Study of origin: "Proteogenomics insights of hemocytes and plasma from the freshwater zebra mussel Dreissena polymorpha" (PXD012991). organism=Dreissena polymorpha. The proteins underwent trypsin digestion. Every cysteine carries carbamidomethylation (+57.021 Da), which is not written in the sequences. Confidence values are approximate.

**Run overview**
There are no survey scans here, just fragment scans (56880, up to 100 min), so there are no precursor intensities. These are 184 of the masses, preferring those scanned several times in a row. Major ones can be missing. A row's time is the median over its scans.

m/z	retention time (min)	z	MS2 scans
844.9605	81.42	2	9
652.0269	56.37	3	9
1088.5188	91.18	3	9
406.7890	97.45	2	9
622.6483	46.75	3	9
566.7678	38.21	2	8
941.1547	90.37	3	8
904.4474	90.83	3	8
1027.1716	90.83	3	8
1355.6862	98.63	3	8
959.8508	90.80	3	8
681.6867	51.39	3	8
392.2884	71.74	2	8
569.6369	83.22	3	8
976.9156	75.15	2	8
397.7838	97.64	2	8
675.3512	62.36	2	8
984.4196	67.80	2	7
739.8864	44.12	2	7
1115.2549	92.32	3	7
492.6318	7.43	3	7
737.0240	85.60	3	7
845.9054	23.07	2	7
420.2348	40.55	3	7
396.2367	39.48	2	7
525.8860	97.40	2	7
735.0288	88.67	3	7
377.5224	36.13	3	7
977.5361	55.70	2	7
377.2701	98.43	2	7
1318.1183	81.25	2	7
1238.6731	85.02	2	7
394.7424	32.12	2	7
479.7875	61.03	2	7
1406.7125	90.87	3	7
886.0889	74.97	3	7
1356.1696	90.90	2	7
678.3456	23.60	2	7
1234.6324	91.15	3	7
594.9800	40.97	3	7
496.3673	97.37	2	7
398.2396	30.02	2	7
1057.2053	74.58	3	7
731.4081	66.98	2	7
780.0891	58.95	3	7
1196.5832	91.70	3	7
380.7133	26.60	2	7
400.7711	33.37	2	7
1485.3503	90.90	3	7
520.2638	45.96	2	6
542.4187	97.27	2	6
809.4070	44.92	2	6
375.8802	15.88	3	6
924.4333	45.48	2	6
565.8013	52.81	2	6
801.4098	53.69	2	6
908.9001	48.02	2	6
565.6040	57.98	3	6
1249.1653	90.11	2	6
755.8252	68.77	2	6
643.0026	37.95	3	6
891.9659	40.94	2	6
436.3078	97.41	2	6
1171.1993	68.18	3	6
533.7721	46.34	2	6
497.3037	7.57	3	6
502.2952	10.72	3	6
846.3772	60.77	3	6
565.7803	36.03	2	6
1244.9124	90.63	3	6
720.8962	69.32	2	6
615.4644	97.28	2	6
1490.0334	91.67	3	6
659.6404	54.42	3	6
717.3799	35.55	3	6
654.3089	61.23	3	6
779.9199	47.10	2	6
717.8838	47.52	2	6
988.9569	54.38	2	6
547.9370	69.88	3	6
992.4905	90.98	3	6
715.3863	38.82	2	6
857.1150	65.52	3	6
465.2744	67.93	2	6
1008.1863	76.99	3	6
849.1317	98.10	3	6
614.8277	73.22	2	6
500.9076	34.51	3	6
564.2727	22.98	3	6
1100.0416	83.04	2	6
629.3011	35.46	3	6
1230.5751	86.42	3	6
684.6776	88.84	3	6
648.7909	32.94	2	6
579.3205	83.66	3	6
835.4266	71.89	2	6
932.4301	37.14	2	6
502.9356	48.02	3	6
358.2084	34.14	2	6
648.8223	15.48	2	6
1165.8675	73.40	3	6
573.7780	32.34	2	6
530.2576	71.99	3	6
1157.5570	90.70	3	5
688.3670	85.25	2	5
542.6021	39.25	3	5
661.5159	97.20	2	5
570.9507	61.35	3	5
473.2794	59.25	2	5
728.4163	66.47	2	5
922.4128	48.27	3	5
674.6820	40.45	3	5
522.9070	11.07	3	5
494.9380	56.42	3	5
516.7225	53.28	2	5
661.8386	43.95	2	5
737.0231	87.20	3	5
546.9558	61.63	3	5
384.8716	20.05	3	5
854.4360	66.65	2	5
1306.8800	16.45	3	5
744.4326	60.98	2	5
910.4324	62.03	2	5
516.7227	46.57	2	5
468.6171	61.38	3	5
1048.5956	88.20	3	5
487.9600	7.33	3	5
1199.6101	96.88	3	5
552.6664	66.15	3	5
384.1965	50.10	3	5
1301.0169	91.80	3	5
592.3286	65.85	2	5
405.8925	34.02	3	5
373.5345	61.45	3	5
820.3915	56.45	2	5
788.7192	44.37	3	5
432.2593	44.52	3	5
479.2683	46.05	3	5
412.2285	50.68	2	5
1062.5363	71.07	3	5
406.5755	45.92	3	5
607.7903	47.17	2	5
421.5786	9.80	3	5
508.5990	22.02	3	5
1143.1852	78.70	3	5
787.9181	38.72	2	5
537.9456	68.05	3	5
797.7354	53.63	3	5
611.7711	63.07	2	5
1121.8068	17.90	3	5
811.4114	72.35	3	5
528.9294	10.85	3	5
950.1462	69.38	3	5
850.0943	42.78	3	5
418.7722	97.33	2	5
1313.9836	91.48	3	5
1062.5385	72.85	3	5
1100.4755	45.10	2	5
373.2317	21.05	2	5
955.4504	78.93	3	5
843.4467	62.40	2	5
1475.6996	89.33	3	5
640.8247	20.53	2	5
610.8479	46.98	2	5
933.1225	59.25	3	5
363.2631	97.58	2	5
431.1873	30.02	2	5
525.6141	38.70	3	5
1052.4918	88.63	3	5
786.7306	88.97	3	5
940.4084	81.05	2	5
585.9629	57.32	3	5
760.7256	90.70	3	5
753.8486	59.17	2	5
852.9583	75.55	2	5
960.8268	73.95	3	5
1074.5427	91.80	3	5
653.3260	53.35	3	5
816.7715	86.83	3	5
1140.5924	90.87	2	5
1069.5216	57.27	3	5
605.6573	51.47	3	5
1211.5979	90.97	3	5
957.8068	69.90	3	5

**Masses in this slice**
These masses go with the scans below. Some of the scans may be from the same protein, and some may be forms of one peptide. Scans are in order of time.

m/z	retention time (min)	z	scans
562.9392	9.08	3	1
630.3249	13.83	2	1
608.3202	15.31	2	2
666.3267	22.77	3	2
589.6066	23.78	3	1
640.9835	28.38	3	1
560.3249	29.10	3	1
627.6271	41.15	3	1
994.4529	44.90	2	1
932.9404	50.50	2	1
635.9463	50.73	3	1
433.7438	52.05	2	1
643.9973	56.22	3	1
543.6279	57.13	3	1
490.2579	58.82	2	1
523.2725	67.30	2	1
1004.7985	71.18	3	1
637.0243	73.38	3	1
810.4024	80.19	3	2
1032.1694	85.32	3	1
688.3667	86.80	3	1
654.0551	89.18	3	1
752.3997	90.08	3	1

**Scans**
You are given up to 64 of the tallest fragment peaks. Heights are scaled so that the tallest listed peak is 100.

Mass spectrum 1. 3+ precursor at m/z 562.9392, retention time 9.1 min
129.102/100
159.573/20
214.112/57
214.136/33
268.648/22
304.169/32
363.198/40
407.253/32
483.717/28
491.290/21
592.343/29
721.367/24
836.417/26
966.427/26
Plausible peptides:
#1 RLHEAEDDETKTSR - 99%
Source protein: DNA replication licensing factor MCM4 (DPMN_179820, A0A9D4EHU2)
What each peak is:
| m/z | ion |
|---|---|
| 268.648 | b4^2 |
| 304.169 | b5^2 |
| 363.198 | y3 |
| 407.253 | b3 |
| 483.717 | b8^2 |
| 491.290 | y4 |
| 592.343 | y5 |
| 836.417 | y7 |
| 966.427 | b8 |

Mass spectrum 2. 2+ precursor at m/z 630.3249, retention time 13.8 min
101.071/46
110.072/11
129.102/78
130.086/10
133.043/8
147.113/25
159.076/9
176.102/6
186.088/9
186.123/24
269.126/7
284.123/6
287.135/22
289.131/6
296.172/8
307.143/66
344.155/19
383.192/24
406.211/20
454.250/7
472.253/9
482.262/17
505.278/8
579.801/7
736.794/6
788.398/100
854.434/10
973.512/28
Plausible peptides:
#1 TGQGKPGEVVCK - 99%
Source protein: UspA domain-containing protein (DPMN_118415, A0A9D4JLN6)
What each peak is:
| m/z | ion |
|---|---|
| 101.071 | immonium Q |
| 129.102 | y1-H2O |
| 130.086 | y1-NH3 |
| 133.043 | immonium C(cam) |
| 147.113 | y1 |
| 159.076 | b2 |
| 186.088 | GQ internal |
| 186.123 | GK internal |
| 269.126 | b3-H2O |
| 284.123 | PGE internal |
| 287.135 | b3 |
| 289.131 | y2-H2O |
| 307.143 | y2 |
| 344.155 | b4 |
| 383.192 | PGEV internal |
| 406.211 | y3 |
| 472.253 | b5 |
| 482.262 | PGEVV internal |
| 505.278 | y4 |
| 579.801 | y11^2 |
| 788.398 | y7 |
| 854.434 | b9 |
| 973.512 | y9 |

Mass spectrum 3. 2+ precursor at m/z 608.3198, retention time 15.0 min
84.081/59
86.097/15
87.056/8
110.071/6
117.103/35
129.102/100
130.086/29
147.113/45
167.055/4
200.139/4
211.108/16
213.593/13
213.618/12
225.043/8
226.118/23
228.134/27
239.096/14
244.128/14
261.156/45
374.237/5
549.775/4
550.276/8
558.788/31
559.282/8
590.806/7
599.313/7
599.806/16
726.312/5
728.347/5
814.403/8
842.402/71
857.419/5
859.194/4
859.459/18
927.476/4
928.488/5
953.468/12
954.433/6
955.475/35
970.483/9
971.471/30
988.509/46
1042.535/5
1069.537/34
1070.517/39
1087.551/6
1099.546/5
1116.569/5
Plausible peptides:
#1 VQEAREELNK - 99%
Source protein: ADP-ribosylation factor (DPMN_120504, A0A9D4JS65)
What each peak is:
| m/z | ion |
|---|---|
| 84.081 | immonium K-NH3 |
| 86.097 | immonium L/I |
| 87.056 | immonium N |
| 129.102 | y1-H2O |
| 130.086 | y1-NH3 |
| 147.113 | y1 |
| 200.139 | a2 |
| 211.108 | b2-NH3 |
| 228.134 | b2 |
| 244.128 | y2-NH3 |
| 261.156 | y2 |
| 374.237 | y3 |
| 549.775 | y9-H2O^2 |
| 550.276 | y9-NH3^2 |
| 558.788 | y9^2 |
| 599.313 | p-H2O^2 |
| 599.806 | p-NH3^2 |
| 814.403 | a7 |
| 842.402 | b7 |
| 859.459 | y7 |
| 955.475 | b8 |
| 970.483 | y8-H2O |
| 971.471 | y8-NH3 |
| 988.509 | y8 |
| 1069.537 | b9 |
| 1099.546 | y9-NH3 |
| 1116.569 | y9 |

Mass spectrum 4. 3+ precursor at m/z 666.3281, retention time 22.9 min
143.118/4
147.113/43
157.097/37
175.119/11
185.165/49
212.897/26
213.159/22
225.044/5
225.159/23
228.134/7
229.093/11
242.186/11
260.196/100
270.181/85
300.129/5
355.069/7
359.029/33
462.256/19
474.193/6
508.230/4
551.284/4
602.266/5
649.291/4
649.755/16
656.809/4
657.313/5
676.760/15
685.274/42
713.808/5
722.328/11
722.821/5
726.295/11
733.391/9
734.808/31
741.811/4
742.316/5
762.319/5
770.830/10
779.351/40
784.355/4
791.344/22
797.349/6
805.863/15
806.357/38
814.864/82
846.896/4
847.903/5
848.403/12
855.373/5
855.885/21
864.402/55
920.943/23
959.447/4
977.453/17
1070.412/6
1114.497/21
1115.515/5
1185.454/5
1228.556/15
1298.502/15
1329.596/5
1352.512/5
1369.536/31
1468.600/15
Plausible peptides:
#1 GVIVANNTNHEDRDSDIK - 99%
Source protein: protein-tyrosine-phosphatase (DPMN_179761, A0A9D4EEL6)
What each peak is:
| m/z | ion |
|---|---|
| 147.113 | y1 |
| 157.097 | b2 |
| 185.165 | VI-CO internal |
| 213.159 | VI internal |
| 229.093 | NN internal |
| 242.186 | a3 |
| 260.196 | y2 |
| 270.181 | b3 |
| 300.129 | ANN internal |
| 462.256 | y4 |
| 474.193 | DRDS internal |
| 713.808 | y12-NH3^2 |
| 722.328 | y12^2 |
| 733.391 | y6 |
| 770.830 | y13-NH3^2 |
| 779.351 | y13^2 |
| 805.863 | y14-H2O^2 |
| 806.357 | y14-NH3^2 |
| 814.864 | y14^2 |
| 848.403 | y7 |
| 855.885 | y15-NH3^2 |
| 864.402 | y15^2 |
| 920.943 | y16^2 |
| 959.447 | y8-H2O |
| 977.453 | y8 |
| 1228.556 | y10 |
| 1329.596 | y11 |

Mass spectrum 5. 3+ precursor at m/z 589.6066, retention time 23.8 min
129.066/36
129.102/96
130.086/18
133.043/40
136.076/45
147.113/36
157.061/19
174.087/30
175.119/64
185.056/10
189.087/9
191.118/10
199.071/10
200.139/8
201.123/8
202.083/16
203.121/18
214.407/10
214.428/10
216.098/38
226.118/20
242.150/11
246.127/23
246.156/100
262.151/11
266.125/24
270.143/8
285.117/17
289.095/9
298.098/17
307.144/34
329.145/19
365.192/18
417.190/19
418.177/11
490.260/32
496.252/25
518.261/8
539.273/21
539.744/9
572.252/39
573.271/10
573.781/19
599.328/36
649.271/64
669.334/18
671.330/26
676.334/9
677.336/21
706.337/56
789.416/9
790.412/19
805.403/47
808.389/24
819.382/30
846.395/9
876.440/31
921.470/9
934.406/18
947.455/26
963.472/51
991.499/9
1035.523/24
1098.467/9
Plausible peptides:
#1 NSECLQNLHVHQCK - 99%
Source protein: NACHT domain-containing protein (DPMN_184236, A0A9D4I4D2)
What each peak is:
| m/z | ion |
|---|---|
| 129.102 | y1-H2O |
| 130.086 | y1-NH3 |
| 133.043 | immonium C(cam) |
| 147.113 | y1 |
| 174.087 | a2 |
| 185.056 | b2-NH3 |
| 202.083 | b2 |
| 307.144 | y2 |
| 417.190 | y3-H2O |
| 418.177 | y3-NH3 |
| 518.261 | y8^2 |
| 539.744 | b9-H2O^2 |
| 573.781 | y9-NH3^2 |
| 671.330 | y5 |
| 808.389 | y6 |
| 921.470 | y7 |
| 1035.523 | y8 |

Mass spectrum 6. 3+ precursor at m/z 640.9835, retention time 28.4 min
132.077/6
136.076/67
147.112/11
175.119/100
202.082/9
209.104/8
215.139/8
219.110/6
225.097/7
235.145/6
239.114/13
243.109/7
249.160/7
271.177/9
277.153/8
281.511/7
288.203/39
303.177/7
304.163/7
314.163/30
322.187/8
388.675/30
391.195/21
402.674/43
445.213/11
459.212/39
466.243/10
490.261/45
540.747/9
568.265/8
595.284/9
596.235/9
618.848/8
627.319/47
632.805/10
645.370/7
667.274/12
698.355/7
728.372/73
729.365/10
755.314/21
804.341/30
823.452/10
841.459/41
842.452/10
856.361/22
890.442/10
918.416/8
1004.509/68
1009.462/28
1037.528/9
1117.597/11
Plausible peptides:
#1 SNQHEAHLYLTHVTDR - 99%
Source protein: NACHT domain-containing protein (DPMN_184236, A0A9D4I4D2)
What each peak is:
| m/z | ion |
|---|---|
| 136.076 | immonium Y |
| 175.119 | y1 |
| 202.082 | b2 |
| 209.104 | AH internal |
| 215.139 | LT internal |
| 225.097 | b4-H2O^2 |
| 239.114 | TH internal |
| 243.109 | NQ internal |
| 249.160 | LY-CO internal |
| 277.153 | LY internal |
| 314.163 | y5^2 |
| 322.187 | AHL internal |
| 391.195 | y3 |
| 402.674 | b7^2 |
| 459.212 | b8^2 |
| 490.261 | y4 |
| 540.747 | b9^2 |
| 596.235 | b5 |
| 627.319 | y5 |
| 667.274 | b6 |
| 728.372 | y6 |
| 804.341 | b7 |
| 823.452 | y7-H2O |
| 841.459 | y7 |
| 1004.509 | y8 |
| 1117.597 | y9 |

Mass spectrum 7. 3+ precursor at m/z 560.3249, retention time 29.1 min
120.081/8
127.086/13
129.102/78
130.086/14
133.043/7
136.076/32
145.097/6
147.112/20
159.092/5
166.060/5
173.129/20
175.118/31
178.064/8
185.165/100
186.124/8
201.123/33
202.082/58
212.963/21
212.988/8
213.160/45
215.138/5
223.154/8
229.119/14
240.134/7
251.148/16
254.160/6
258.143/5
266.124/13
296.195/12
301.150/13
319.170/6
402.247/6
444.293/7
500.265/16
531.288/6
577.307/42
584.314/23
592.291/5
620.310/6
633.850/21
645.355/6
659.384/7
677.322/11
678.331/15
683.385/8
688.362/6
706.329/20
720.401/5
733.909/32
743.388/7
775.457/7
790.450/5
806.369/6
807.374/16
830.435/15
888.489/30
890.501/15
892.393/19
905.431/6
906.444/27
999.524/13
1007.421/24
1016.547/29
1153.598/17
Plausible peptides:
#1 VLTVIHQTQKENLR - 99%
Source protein: Large ribosomal subunit protein uL29 (DPMN_111794, A0A9D4KEH4)
What each peak is:
| m/z | ion |
|---|---|
| 175.118 | y1 |
| 185.165 | a2 |
| 213.160 | b2 |
| 296.195 | b3-H2O |
| 402.247 | y3 |
| 500.265 | y8-NH3^2 |
| 531.288 | y4 |
| 577.307 | y9^2 |
| 633.850 | y10^2 |
| 659.384 | y5 |
| 683.385 | y11^2 |
| 733.909 | y12^2 |
| 790.450 | y13^2 |
| 888.489 | y7 |
| 999.524 | y8-NH3 |
| 1016.547 | y8 |
| 1153.598 | y9 |

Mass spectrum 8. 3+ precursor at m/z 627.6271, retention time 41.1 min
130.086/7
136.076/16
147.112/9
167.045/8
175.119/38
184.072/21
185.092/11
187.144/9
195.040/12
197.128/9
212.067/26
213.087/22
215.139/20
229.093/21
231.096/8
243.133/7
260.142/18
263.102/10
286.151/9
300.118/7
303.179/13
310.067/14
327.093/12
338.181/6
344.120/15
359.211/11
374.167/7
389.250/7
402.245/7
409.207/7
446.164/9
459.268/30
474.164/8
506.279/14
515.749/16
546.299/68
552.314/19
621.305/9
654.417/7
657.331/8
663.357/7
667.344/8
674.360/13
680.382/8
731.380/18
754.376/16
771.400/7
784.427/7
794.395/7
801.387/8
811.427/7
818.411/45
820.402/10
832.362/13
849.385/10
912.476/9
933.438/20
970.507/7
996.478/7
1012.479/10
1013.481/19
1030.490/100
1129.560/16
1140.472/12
Plausible peptides:
#1 ITLHEEQEM[Oxidation]SDYTIR - 90%
Source protein: protein-tyrosine-phosphatase (DPMN_179761, A0A9D4EEL6)
What each peak is:
| m/z | ion |
|---|---|
| 136.076 | immonium Y |
| 175.119 | y1 |
| 187.144 | a2 |
| 197.128 | b2-H2O |
| 215.139 | b2 |
| 389.250 | y3 |
| 552.314 | y4 |
| 667.344 | y5 |
| 754.376 | y6 |

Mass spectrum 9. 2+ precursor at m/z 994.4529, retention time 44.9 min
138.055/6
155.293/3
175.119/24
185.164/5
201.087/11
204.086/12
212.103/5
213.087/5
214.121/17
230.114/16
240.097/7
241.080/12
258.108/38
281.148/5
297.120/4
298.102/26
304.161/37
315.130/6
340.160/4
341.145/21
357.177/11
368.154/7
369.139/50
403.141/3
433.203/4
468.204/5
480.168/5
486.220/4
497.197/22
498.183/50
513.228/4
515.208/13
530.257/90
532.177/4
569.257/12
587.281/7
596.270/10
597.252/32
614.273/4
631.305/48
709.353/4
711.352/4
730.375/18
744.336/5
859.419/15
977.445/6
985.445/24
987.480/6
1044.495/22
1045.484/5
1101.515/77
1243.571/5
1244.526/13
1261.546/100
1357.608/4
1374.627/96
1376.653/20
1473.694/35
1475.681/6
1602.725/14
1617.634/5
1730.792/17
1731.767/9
Plausible peptides:
#1 QEGAEVLCGGQEVTPEER - 99%
Source protein: Aldehyde dehydrogenase domain-containing protein (DPMN_107742, A0A9D4QK56)
What each peak is:
| m/z | ion |
|---|---|
| 175.119 | y1 |
| 201.087 | AE internal |
| 230.114 | a2 |
| 240.097 | b2-H2O |
| 241.080 | b2-NH3 |
| 258.108 | b2 |
| 297.120 | b3-H2O |
| 298.102 | b3-NH3 |
| 304.161 | y2 |
| 315.130 | b3 |
| 357.177 | QEV internal |
| 368.154 | b4-H2O |
| 369.139 | b4-NH3 |
| 403.141 | CGGQ internal |
| 433.203 | y3 |
| 497.197 | b5-H2O |
| 498.183 | b5-NH3 |
| 513.228 | y4-NH3 |
| 515.208 | b5 |
| 530.257 | y4 |
| 596.270 | b6-H2O |
| 597.252 | b6-NH3 |
| 614.273 | b6 |
| 631.305 | y5 |
| 709.353 | b7-H2O |
| 730.375 | y6 |
| 859.419 | y7 |
| 985.445 | p-H2O^2 |
| 987.480 | y8 |
| 1044.495 | y9 |
| 1101.515 | y10 |
| 1244.526 | y11-NH3 |
| 1261.546 | y11 |
| 1357.608 | b13 |
| 1374.627 | y12 |
| 1473.694 | y13 |
| 1602.725 | y14 |
| 1730.792 | y16 |

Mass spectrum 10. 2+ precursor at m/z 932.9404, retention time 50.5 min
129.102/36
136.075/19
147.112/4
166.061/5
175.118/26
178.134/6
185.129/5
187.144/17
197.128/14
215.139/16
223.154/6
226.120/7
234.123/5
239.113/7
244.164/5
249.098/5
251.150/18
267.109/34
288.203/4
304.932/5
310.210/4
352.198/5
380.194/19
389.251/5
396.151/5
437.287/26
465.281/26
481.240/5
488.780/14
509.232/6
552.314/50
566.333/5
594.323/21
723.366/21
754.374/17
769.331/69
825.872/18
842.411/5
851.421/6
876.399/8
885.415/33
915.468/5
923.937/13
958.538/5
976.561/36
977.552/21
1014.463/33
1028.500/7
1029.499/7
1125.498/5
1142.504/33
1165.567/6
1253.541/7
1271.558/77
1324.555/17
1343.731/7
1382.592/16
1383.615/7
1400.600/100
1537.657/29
Compared with scan 8, this peptide measures about 15.99 Da lighter. Recurring here: that scan's b2, y1, y3, y4 and y6.
Plausible peptides:
#1 ITLHEEQEMSDYTIR - 99%
Source protein: protein-tyrosine-phosphatase (DPMN_179761, A0A9D4EEL6)
What each peak is:
| m/z | ion |
|---|---|
| 136.075 | immonium Y |
| 175.118 | y1 |
| 187.144 | a2 |
| 197.128 | b2-H2O |
| 215.139 | b2 |
| 223.154 | LH-CO internal |
| 239.113 | HE-CO internal |
| 249.098 | HE-H2O internal |
| 251.150 | LH internal |
| 267.109 | HE internal |
| 288.203 | y2 |
| 310.210 | b3-H2O |
| 352.198 | TLH internal |
| 380.194 | LHE internal |
| 389.251 | y3 |
| 396.151 | HEE internal |
| 437.287 | a4 |
| 465.281 | b4 |
| 481.240 | TLHE internal |
| 509.232 | LHEE internal |
| 552.314 | y4 |
| 566.333 | a5 |
| 594.323 | b5 |
| 723.366 | b6 |
| 754.374 | y6 |
| 769.331 | y12^2 |
| 825.872 | y13^2 |
| 851.421 | b7 |
| 876.399 | y14^2 |
| 885.415 | y7 |
| 923.937 | p-H2O^2 |
| 1014.463 | y8 |
| 1125.498 | y9-NH3 |
| 1142.504 | y9 |
| 1253.541 | y10-H2O |
| 1271.558 | y10 |
| 1382.592 | y11-H2O |
| 1400.600 | y11 |
| 1537.657 | y12 |

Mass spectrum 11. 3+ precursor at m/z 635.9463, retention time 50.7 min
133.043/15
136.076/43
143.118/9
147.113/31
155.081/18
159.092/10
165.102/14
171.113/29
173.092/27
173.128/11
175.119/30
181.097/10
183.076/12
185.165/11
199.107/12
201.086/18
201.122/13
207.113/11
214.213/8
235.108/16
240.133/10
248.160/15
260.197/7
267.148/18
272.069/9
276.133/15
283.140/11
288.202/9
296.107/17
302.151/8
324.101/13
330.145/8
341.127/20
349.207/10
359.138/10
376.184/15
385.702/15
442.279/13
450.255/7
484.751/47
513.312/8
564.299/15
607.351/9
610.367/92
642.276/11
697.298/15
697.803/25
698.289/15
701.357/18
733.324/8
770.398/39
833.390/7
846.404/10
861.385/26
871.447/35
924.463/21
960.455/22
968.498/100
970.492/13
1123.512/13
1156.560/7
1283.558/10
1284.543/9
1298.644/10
Plausible peptides:
#1 EAFFQCYVCHNTTTK - 99%
Source protein: DNA replication licensing factor MCM4 (DPMN_179820, A0A9D4EHU2)
What each peak is:
| m/z | ion |
|---|---|
| 133.043 | immonium C(cam) |
| 136.076 | immonium Y |
| 147.113 | y1 |
| 173.092 | a2 |
| 183.076 | b2-H2O |
| 201.086 | b2 |
| 248.160 | y2 |
| 330.145 | b3-H2O |
| 349.207 | y3 |
| 450.255 | y4 |
| 564.299 | y5 |
| 642.276 | y10^2 |
| 697.298 | y11-H2O^2 |
| 697.803 | y11-NH3^2 |
| 701.357 | y6 |
| 861.385 | y7 |
| 960.455 | y8 |
| 1123.512 | y9 |
| 1283.558 | y10 |

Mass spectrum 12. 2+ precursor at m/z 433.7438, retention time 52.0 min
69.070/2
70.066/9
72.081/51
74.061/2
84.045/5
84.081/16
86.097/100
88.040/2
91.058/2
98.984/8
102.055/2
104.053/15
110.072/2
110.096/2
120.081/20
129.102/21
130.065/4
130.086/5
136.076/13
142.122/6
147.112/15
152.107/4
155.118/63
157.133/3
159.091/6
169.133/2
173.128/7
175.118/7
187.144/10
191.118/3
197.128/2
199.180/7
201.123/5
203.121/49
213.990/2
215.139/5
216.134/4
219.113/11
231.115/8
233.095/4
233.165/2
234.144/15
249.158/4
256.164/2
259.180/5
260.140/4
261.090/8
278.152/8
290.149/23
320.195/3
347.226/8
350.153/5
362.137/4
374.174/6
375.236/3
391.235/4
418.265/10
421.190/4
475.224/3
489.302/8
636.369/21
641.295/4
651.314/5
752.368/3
Plausible peptides:
#1 VMFAALSK - 99%
Source protein: NACHT domain-containing protein (DPMN_184236, A0A9D4I4D2)
What each peak is:
| m/z | ion |
|---|---|
| 72.081 | immonium V |
| 84.081 | immonium K-NH3 |
| 86.097 | immonium L/I |
| 104.053 | immonium M |
| 120.081 | immonium F |
| 129.102 | y1-H2O |
| 130.086 | y1-NH3 |
| 147.112 | y1 |
| 191.118 | FA-CO internal |
| 201.123 | y4-NH3^2 |
| 203.121 | a2 |
| 216.134 | y2-H2O |
| 219.113 | FA internal |
| 231.115 | b2 |
| 234.144 | y2 |
| 256.164 | AAL internal |
| 290.149 | FAA internal |
| 347.226 | y3 |
| 350.153 | MFA internal |
| 418.265 | y4 |
| 421.190 | MFAA internal |
| 489.302 | y5 |
| 636.369 | y6 |

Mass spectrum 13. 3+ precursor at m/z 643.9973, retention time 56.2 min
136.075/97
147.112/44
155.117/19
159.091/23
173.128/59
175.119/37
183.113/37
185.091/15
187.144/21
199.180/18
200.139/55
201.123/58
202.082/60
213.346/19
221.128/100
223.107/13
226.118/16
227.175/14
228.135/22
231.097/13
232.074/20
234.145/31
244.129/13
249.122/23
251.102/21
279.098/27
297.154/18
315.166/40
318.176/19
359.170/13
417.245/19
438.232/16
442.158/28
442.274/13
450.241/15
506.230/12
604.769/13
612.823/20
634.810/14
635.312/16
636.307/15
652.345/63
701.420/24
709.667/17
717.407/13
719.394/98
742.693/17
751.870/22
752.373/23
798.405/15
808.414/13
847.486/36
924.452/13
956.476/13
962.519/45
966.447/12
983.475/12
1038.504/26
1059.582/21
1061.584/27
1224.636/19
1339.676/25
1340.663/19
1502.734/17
Plausible peptides:
#1 LSNIYDYVDKPSTSLSK - 99%
Source protein: B box-type domain-containing protein (DPMN_094755, A0A9D4R2Y3)
What each peak is:
| m/z | ion |
|---|---|
| 136.075 | immonium Y |
| 147.112 | y1 |
| 173.128 | a2 |
| 183.113 | b2-H2O |
| 185.091 | PS internal |
| 200.139 | NI-CO internal |
| 201.123 | b2 |
| 202.082 | SN internal |
| 228.135 | NI internal |
| 234.145 | y2 |
| 244.129 | DK internal |
| 251.102 | YD-CO internal |
| 279.098 | YD internal |
| 297.154 | b3-H2O |
| 315.166 | b3 |
| 442.158 | YDY internal |
| 612.823 | y11^2 |
| 719.394 | y7 |
| 751.870 | y13^2 |
| 752.373 | y13^2 isotope |
| 808.414 | y14^2 |
| 847.486 | y8 |
| 962.519 | y9 |
| 1061.584 | y10 |
| 1224.636 | y11 |
| 1339.676 | y12 |
| 1502.734 | y13 |

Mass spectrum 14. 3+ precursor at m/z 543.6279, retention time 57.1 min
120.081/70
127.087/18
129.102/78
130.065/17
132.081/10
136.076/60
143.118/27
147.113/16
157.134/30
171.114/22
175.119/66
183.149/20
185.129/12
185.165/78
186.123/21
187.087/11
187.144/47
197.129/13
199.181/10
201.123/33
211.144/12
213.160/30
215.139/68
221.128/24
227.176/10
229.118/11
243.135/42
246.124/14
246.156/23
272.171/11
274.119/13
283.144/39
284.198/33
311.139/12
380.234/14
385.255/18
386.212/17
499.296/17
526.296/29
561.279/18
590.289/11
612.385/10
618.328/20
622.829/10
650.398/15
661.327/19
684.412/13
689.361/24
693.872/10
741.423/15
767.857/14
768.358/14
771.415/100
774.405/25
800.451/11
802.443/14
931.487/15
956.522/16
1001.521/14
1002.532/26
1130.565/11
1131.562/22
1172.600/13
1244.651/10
Plausible peptides:
#1 LETLDTGKPIWEAR - 99%
Source protein: Aldehyde dehydrogenase domain-containing protein (DPMN_107742, A0A9D4QK56)
What each peak is:
| m/z | ion |
|---|---|
| 175.119 | y1 |
| 215.139 | a2 |
| 243.135 | b2 |
| 246.156 | y2 |
| 386.212 | y6^2 |
| 561.279 | y4 |
| 693.872 | y12^2 |
| 771.415 | y6 |
| 956.522 | y8 |
| 1172.600 | y10 |

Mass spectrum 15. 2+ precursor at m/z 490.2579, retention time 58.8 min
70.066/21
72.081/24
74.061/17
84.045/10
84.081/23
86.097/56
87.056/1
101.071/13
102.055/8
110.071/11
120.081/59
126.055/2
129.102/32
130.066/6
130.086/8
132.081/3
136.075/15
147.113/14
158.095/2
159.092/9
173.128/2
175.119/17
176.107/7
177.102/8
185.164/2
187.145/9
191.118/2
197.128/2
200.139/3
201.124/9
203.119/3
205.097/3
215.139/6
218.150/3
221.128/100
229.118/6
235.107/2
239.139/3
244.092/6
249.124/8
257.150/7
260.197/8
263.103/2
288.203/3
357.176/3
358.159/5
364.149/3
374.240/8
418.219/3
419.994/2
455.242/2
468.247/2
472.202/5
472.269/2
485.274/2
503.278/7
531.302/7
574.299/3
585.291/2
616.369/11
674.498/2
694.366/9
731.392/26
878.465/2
Plausible peptides:
#1 TFDLENLK - 99%
Source protein: protein-tyrosine-phosphatase (DPMN_179761, A0A9D4EEL6)
What each peak is:
| m/z | ion |
|---|---|
| 74.061 | a1 |
| 84.045 | immonium E-H2O |
| 84.081 | immonium K-NH3 |
| 86.097 | immonium L/I |
| 87.056 | immonium N |
| 102.055 | immonium E |
| 120.081 | immonium F |
| 129.102 | y1-H2O |
| 130.086 | y1-NH3 |
| 147.113 | y1 |
| 201.124 | DL-CO internal |
| 221.128 | a2 |
| 229.118 | DL internal |
| 235.107 | FD-CO internal |
| 244.092 | EN internal |
| 249.124 | b2 |
| 260.197 | y2 |
| 263.103 | FD internal |
| 357.176 | LEN internal |
| 358.159 | DLE internal |
| 364.149 | b3 |
| 374.240 | y3 |
| 472.202 | DLEN internal |
| 485.274 | y4-H2O |
| 503.278 | y4 |
| 616.369 | y5 |
| 731.392 | y6 |
| 878.465 | y7 |

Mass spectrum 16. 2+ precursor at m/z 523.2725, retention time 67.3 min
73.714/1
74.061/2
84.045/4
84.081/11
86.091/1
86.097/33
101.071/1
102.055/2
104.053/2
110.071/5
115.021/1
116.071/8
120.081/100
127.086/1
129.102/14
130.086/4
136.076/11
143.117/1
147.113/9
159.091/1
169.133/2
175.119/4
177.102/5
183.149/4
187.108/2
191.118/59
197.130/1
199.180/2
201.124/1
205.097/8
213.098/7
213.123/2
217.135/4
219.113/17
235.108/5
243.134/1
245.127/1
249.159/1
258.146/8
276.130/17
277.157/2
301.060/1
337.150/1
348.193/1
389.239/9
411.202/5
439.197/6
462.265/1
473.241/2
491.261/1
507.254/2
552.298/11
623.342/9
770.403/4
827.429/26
Plausible peptides:
#1 AFGFAYLEK - 99%
Source protein: ubiquitinyl hydrolase 1 (DPMN_071732, A0A9D4BW01)
What each peak is:
| m/z | ion |
|---|---|
| 84.045 | immonium E-H2O |
| 84.081 | immonium K-NH3 |
| 86.097 | immonium L/I |
| 102.055 | immonium E |
| 120.081 | immonium F |
| 129.102 | y1-H2O |
| 130.086 | y1-NH3 |
| 136.076 | immonium Y |
| 147.113 | y1 |
| 177.102 | FG-CO internal |
| 191.118 | a2 |
| 205.097 | FG internal |
| 219.113 | b2 |
| 235.108 | AY internal |
| 243.134 | LE internal |
| 249.159 | YL-CO internal |
| 258.146 | y2-H2O |
| 276.130 | b3 |
| 277.157 | YL internal |
| 348.193 | AYL internal |
| 389.239 | y3 |
| 439.197 | GFAY internal |
| 552.298 | y4 |
| 623.342 | y5 |
| 770.403 | y6 |
| 827.429 | y7 |

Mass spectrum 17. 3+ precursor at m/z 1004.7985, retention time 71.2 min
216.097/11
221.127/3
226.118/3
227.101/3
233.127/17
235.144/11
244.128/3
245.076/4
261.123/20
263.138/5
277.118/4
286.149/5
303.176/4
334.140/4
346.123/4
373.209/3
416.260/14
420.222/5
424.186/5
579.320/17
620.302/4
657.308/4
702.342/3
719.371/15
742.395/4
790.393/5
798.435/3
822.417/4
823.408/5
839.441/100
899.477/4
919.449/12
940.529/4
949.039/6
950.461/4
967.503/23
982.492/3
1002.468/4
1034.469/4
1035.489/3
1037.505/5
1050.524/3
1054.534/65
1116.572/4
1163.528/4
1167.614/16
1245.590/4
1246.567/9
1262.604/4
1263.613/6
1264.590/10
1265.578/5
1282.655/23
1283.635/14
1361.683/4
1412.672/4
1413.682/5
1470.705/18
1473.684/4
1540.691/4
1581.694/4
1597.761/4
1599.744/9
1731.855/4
Plausible peptides:
#1 YVDKNVAEDETFEGMDISQPYYLQR with an M+2 precursor - 99%
Source protein: DNA replication licensing factor MCM4 (DPMN_179820, A0A9D4EHU2)
What each peak is:
| m/z | ion |
|---|---|
| 216.097 | SQ internal |
| 226.118 | QP internal |
| 233.127 | PY-CO internal |
| 235.144 | a2 |
| 244.128 | DK internal |
| 245.076 | ED internal |
| 261.123 | PY internal |
| 263.138 | b2 |
| 277.118 | FE internal |
| 286.149 | y2-NH3 |
| 303.176 | y2 |
| 334.140 | FEG internal |
| 346.123 | DET internal |
| 416.260 | y3 |
| 420.222 | y6^2 |
| 424.186 | PYY internal |
| 579.320 | y4 |
| 620.302 | b5 |
| 702.342 | b6-NH3 |
| 719.371 | b6 |
| 742.395 | y5 |
| 822.417 | y6-NH3 |
| 839.441 | y6 |
| 919.449 | b8 |
| 950.461 | y7-NH3 |
| 967.503 | y7 |
| 1034.469 | b9 |
| 1037.505 | y8-NH3 |
| 1054.534 | y8 |
| 1163.528 | b10 |
| 1167.614 | y9 |
| 1246.567 | b11-H2O |
| 1264.590 | b11 |
| 1282.655 | y10 |
| 1413.682 | y11 |
| 1470.705 | y12 |
| 1540.691 | b13 |
| 1599.744 | y13 |

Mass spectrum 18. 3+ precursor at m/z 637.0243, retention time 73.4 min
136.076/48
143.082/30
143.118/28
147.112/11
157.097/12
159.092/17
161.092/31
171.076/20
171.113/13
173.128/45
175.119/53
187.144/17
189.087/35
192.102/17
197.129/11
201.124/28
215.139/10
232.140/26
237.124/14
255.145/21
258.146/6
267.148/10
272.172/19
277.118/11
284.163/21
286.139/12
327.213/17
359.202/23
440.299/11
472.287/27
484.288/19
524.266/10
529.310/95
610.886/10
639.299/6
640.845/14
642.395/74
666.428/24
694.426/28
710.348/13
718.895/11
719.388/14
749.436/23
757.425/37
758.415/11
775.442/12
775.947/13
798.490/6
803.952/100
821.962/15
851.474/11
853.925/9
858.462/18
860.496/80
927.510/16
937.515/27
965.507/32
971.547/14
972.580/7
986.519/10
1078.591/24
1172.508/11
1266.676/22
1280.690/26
Plausible peptides:
#1 STLGIRPPDLTDIGISPR with an M+1 precursor - 99%
Source protein: B box-type domain-containing protein (DPMN_094755, A0A9D4R2Y3)
What each peak is:
| m/z | ion |
|---|---|
| 143.118 | LG-CO internal |
| 161.092 | a2 |
| 171.076 | b2-H2O |
| 171.113 | LG internal |
| 173.128 | IS-CO internal |
| 175.119 | y1 |
| 187.144 | TL-CO internal |
| 189.087 | b2 |
| 197.129 | TL-H2O internal |
| 201.124 | IS internal |
| 215.139 | TL internal |
| 255.145 | y2-NH3 |
| 258.146 | GIS internal |
| 272.172 | y2 |
| 284.163 | b3-H2O |
| 286.139 | DIG internal |
| 327.213 | GIR internal |
| 359.202 | y3 |
| 440.299 | LGIR internal |
| 472.287 | y4 |
| 529.310 | y5 |
| 639.299 | PPDLTD internal |
| 640.845 | y12^2 |
| 642.395 | y6 |
| 718.895 | b14^2 |
| 757.425 | y7 |
| 775.442 | b15^2 |
| 775.947 | b15^2 isotope |
| 803.952 | y15^2 |
| 851.474 | y16-H2O^2 |
| 858.462 | y8 |
| 860.496 | y16^2 |
| 937.515 | b9 |
| 971.547 | y9 |
| 1266.676 | b12 |
| 1280.690 | y12 |

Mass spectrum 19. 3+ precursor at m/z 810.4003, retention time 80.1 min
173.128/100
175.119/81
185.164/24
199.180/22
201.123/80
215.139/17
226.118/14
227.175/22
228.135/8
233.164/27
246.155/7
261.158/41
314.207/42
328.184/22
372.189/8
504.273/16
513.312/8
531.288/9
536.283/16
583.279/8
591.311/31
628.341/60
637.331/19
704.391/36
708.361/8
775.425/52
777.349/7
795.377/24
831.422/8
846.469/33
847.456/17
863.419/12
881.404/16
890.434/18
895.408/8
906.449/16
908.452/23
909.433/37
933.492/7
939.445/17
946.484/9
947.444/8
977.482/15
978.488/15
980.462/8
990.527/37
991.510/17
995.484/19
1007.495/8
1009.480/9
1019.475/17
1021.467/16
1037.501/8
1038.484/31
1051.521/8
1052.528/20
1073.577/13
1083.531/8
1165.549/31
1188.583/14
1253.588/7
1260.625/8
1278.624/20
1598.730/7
Plausible peptides:
#1 EGVSGDHLIEQLIENSATFQNK - 99%
Source protein: tRNA (adenine(58)-N(1))-methyltransferase non-catalytic subunit TRM6 (DPMN_101675, A0A9D4LJT0)
What each peak is:
| m/z | ion |
|---|---|
| 261.158 | y2 |
| 372.189 | y3-NH3 |
| 536.283 | y4 |
| 583.279 | b11^2 |
| 637.331 | y5 |
| 708.361 | y6 |
| 777.349 | b8-H2O |
| 795.377 | b8 |
| 890.434 | b9-H2O |
| 908.452 | b9 |
| 909.433 | y8 |
| 947.444 | b18^2 |
| 991.510 | y17-H2O^2 |
| 1019.475 | b10-H2O |
| 1021.467 | y9-NH3 |
| 1037.501 | b10 |
| 1038.484 | y9 |
| 1165.549 | b11 |
| 1260.625 | b12-H2O |
| 1278.624 | b12 |

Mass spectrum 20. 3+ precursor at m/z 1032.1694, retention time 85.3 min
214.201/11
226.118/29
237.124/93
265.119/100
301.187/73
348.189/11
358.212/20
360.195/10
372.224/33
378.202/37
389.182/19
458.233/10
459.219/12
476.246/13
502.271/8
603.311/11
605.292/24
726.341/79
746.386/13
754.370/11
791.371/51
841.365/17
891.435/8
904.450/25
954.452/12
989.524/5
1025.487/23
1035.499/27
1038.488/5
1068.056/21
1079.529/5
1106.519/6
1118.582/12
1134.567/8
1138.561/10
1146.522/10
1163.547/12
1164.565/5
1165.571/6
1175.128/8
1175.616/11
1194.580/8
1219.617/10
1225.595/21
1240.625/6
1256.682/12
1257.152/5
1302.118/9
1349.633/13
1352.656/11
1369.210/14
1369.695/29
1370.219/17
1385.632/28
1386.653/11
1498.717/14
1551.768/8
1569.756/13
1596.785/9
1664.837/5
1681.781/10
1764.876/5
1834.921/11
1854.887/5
Plausible peptides:
#1 TYILSQGPLEHTAGQFWQMIWEQNSK with an M+2 precursor - 50%
#2 TYILSQ[Deamidated]GPLEHTAGQFWQMIWEQNSK with an M+1 precursor - 45%
The 1 Da shift has two readings: isotope or deamidation.
Source protein: protein-tyrosine-phosphatase (DPMN_179761, A0A9D4EEL6)
What each peak is for the first candidate:
| m/z | ion |
|---|---|
| 237.124 | a2 |
| 265.119 | b2 |
| 348.189 | y3 |
| 360.195 | b3-H2O |
| 378.202 | b3 |
| 458.233 | y4-H2O |
| 459.219 | y4-NH3 |
| 476.246 | y4 |
| 605.292 | y5 |
| 791.371 | y6 |
| 904.450 | y7 |
| 1025.487 | p-H2O^3 |
| 1035.499 | y8 |
| 1146.522 | y9-NH3 |
| 1163.547 | y9 |
| 1165.571 | y19^2 |
| 1349.633 | y10 |
| 1596.785 | b15 |
| 1681.781 | y13 |

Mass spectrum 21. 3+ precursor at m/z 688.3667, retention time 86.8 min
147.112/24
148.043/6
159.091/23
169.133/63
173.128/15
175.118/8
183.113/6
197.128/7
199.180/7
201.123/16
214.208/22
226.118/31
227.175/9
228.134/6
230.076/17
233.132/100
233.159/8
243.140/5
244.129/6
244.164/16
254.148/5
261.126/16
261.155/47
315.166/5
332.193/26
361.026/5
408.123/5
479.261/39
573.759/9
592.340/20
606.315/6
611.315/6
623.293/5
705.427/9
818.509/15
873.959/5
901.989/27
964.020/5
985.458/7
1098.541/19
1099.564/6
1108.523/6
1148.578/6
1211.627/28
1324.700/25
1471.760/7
Plausible peptides:
#1 M[Oxidation]LGEDELRDAVLLIFANK - 99%
Source protein: ADP-ribosylation factor (DPMN_120504, A0A9D4JS65)
What each peak is:
| m/z | ion |
|---|---|
| 147.112 | y1 |
| 197.128 | b2-CH4SO |
| 199.180 | LL-CO internal |
| 227.175 | LL internal |
| 233.132 | a2 |
| 244.129 | y2-NH3 |
| 254.148 | b3-CH4SO |
| 261.126 | b2 |
| 261.155 | y2 |
| 315.166 | y3-NH3 |
| 332.193 | y3 |
| 479.261 | y4 |
| 573.759 | b10^2 |
| 592.340 | y5 |
| 623.293 | b11^2 |
| 705.427 | y6 |
| 818.509 | y7 |
| 1471.760 | b13 |

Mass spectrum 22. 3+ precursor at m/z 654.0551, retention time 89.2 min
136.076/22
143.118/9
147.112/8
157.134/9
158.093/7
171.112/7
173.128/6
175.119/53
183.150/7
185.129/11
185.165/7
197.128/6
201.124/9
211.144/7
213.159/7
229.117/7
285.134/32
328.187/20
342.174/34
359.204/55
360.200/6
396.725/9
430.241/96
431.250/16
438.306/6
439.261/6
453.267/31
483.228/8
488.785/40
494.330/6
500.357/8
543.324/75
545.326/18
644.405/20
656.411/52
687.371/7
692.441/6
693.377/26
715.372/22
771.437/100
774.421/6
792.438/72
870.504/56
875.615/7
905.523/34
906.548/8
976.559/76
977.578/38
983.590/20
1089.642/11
Plausible peptides:
#1 FHPTPIVLALVDLIAPSR with an M+1 precursor - 99%
Source protein: tRNA (adenine(58)-N(1))-methyltransferase non-catalytic subunit TRM6 (DPMN_101675, A0A9D4LJT0)
What each peak is:
| m/z | ion |
|---|---|
| 157.134 | LA-CO internal |
| 158.093 | y1-NH3 |
| 175.119 | y1 |
| 183.150 | PI-CO internal |
| 185.129 | LA internal |
| 185.165 | IV-CO internal |
| 201.124 | DL-CO internal |
| 211.144 | PI internal |
| 213.159 | IV internal |
| 229.117 | DL internal |
| 285.134 | b2 |
| 328.187 | LVD internal |
| 342.174 | y3-NH3 |
| 359.204 | y3 |
| 396.725 | b7^2 |
| 430.241 | y4 |
| 453.267 | b8^2 |
| 483.228 | b4 |
| 488.785 | b9^2 |
| 494.330 | PIVLA internal |
| 543.324 | y5 |
| 545.326 | b10^2 |
| 656.411 | y6 |
| 693.377 | b6 |
| 771.437 | y7 |
| 774.421 | b7-H2O |
| 792.438 | b7 |
| 870.504 | y8 |
| 905.523 | b8 |
| 906.548 | y17^2 |
| 976.559 | b9 |
| 983.590 | y9 |
| 1089.642 | b10 |

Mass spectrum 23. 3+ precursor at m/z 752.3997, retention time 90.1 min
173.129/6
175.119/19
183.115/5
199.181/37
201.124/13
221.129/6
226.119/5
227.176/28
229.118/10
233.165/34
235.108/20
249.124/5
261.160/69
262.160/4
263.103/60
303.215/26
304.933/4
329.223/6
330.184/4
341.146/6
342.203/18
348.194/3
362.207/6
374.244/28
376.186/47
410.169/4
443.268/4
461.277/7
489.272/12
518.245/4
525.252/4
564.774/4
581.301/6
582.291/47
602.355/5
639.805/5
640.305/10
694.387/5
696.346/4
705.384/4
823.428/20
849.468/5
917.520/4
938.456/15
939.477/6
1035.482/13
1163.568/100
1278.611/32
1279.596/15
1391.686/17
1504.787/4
Plausible peptides:
#1 FDLIFLILDPQDELYDRK with an M+2 precursor - 99%
Source protein: DNA replication licensing factor MCM4 (DPMN_179820, A0A9D4EHU2)
What each peak is:
| m/z | ion |
|---|---|
| 199.181 | LI-CO internal |
| 201.124 | DL-CO internal |
| 226.119 | PQ internal |
| 227.176 | LI internal |
| 229.118 | DL internal |
| 233.165 | IF-CO internal |
| 235.108 | a2 |
| 261.160 | IF internal |
| 263.103 | b2 |
| 303.215 | y2 |
| 341.146 | DPQ internal |
| 342.203 | DLI internal |
| 348.194 | a3 |
| 374.244 | LIF internal |
| 376.186 | b3 |
| 461.277 | a4 |
| 489.272 | b4 |
| 525.252 | y8-NH3^2 |
| 581.301 | y4 |
| 582.291 | y9^2 |
| 639.805 | y10^2 |
| 640.305 | y10^2 isotope |
| 694.387 | y5 |
| 696.346 | y11^2 |
| 823.428 | y6 |
| 938.456 | y7 |
| 1163.568 | y9 |
| 1278.611 | y10 |
| 1391.686 | y11 |
| 1504.787 | y12 |

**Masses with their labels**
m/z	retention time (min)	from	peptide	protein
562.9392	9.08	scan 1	RLHEAEDDETKTSR	DNA replication licensing factor MCM4 (A0A9D4EHU2)
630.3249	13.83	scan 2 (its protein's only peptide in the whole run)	TGQGKPGEVVCK	UspA domain-containing protein (A0A9D4JLN6) (rests on one peptide)
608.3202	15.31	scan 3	VQEAREELNK	ADP-ribosylation factor (A0A9D4JS65)
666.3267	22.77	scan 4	GVIVANNTNHEDRDSDIK	protein-tyrosine-phosphatase (A0A9D4EEL6)
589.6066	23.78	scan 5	NSECLQNLHVHQCK	NACHT domain-containing protein (A0A9D4I4D2)
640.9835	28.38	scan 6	SNQHEAHLYLTHVTDR	NACHT domain-containing protein (A0A9D4I4D2)
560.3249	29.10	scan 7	VLTVIHQTQKENLR	Large ribosomal subunit protein uL29 (A0A9D4KEH4)
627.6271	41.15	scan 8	ITLHEEQEM[Oxidation]SDYTIR	protein-tyrosine-phosphatase (A0A9D4EEL6)
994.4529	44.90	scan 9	QEGAEVLCGGQEVTPEER	Aldehyde dehydrogenase domain-containing protein (A0A9D4QK56)
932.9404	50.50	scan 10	ITLHEEQEMSDYTIR	protein-tyrosine-phosphatase (A0A9D4EEL6)
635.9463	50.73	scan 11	EAFFQCYVCHNTTTK	DNA replication licensing factor MCM4 (A0A9D4EHU2)
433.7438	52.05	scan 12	VMFAALSK	NACHT domain-containing protein (A0A9D4I4D2)
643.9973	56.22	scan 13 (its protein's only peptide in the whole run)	LSNIYDYVDKPSTSLSK	B box-type domain-containing protein (A0A9D4R2Y3) (rests on one peptide)
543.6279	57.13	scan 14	LETLDTGKPIWEAR	Aldehyde dehydrogenase domain-containing protein (A0A9D4QK56)
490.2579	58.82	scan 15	TFDLENLK	protein-tyrosine-phosphatase (A0A9D4EEL6)
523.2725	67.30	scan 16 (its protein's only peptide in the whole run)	AFGFAYLEK	ubiquitinyl hydrolase 1 (A0A9D4BW01) (rests on one peptide)
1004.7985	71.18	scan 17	YVDKNVAEDETFEGMDISQPYYLQR with an M+2 precursor	DNA replication licensing factor MCM4 (A0A9D4EHU2)
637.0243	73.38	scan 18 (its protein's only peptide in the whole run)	STLGIRPPDLTDIGISPR with an M+1 precursor	B box-type domain-containing protein (A0A9D4R2Y3) (rests on one peptide)
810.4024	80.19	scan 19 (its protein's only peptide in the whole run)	EGVSGDHLIEQLIENSATFQNK	tRNA (adenine(58)-N(1))-methyltransferase non-catalytic subunit TRM6 (A0A9D4LJT0) (rests on one peptide)
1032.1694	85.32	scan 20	TYILSQGPLEHTAGQFWQMIWEQNSK with an M+2 precursor (uncertain)	protein-tyrosine-phosphatase (A0A9D4EEL6)
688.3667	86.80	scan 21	M[Oxidation]LGEDELRDAVLLIFANK	ADP-ribosylation factor (A0A9D4JS65)
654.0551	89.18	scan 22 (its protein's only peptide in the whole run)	FHPTPIVLALVDLIAPSR with an M+1 precursor	tRNA (adenine(58)-N(1))-methyltransferase non-catalytic subunit TRM6 (A0A9D4LJT0) (rests on one peptide)
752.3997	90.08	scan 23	FDLIFLILDPQDELYDRK with an M+2 precursor	DNA replication licensing factor MCM4 (A0A9D4EHU2)

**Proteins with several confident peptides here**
- Scans 1, 11, 17 and 23: 4 peptides of DNA replication licensing factor MCM4 (DPMN_179820, A0A9D4EHU2). These scans cover residues 170-194, 299-313, 426-439 and 643-660 of its 864 residues.
- Scans 3 and 21: 2 peptides of ADP-ribosylation factor (DPMN_120504, A0A9D4JS65). These scans cover residues 100-127 of its 180 residues.
- Scans 4, 8, 10, 15 and 20: 4 peptides of protein-tyrosine-phosphatase (DPMN_179761, A0A9D4EEL6). These scans cover residues 88-113, 153-175 and 408-425 of its 528 residues.
- Scans 5, 6 and 12: 3 peptides of NACHT domain-containing protein (DPMN_184236, A0A9D4I4D2). These scans cover residues 812-827 and 930-951 of its 1102 residues.
- Scans 9 and 14: 2 peptides of Aldehyde dehydrogenase domain-containing protein (DPMN_107742, A0A9D4QK56). These scans cover residues 142-155 and 396-413 of its 425 residues.
- Scans 13 and 18: 2 peptides of B box-type domain-containing protein (DPMN_094755, A0A9D4R2Y3). These scans cover residues 298-314 and 358-375 of its 501 residues.
- Scans 19 and 22: 2 peptides of tRNA (adenine(58)-N(1))-methyltransferase non-catalytic subunit TRM6 (DPMN_101675, A0A9D4LJT0). These scans cover residues 104-125 and 387-404 of its 472 residues.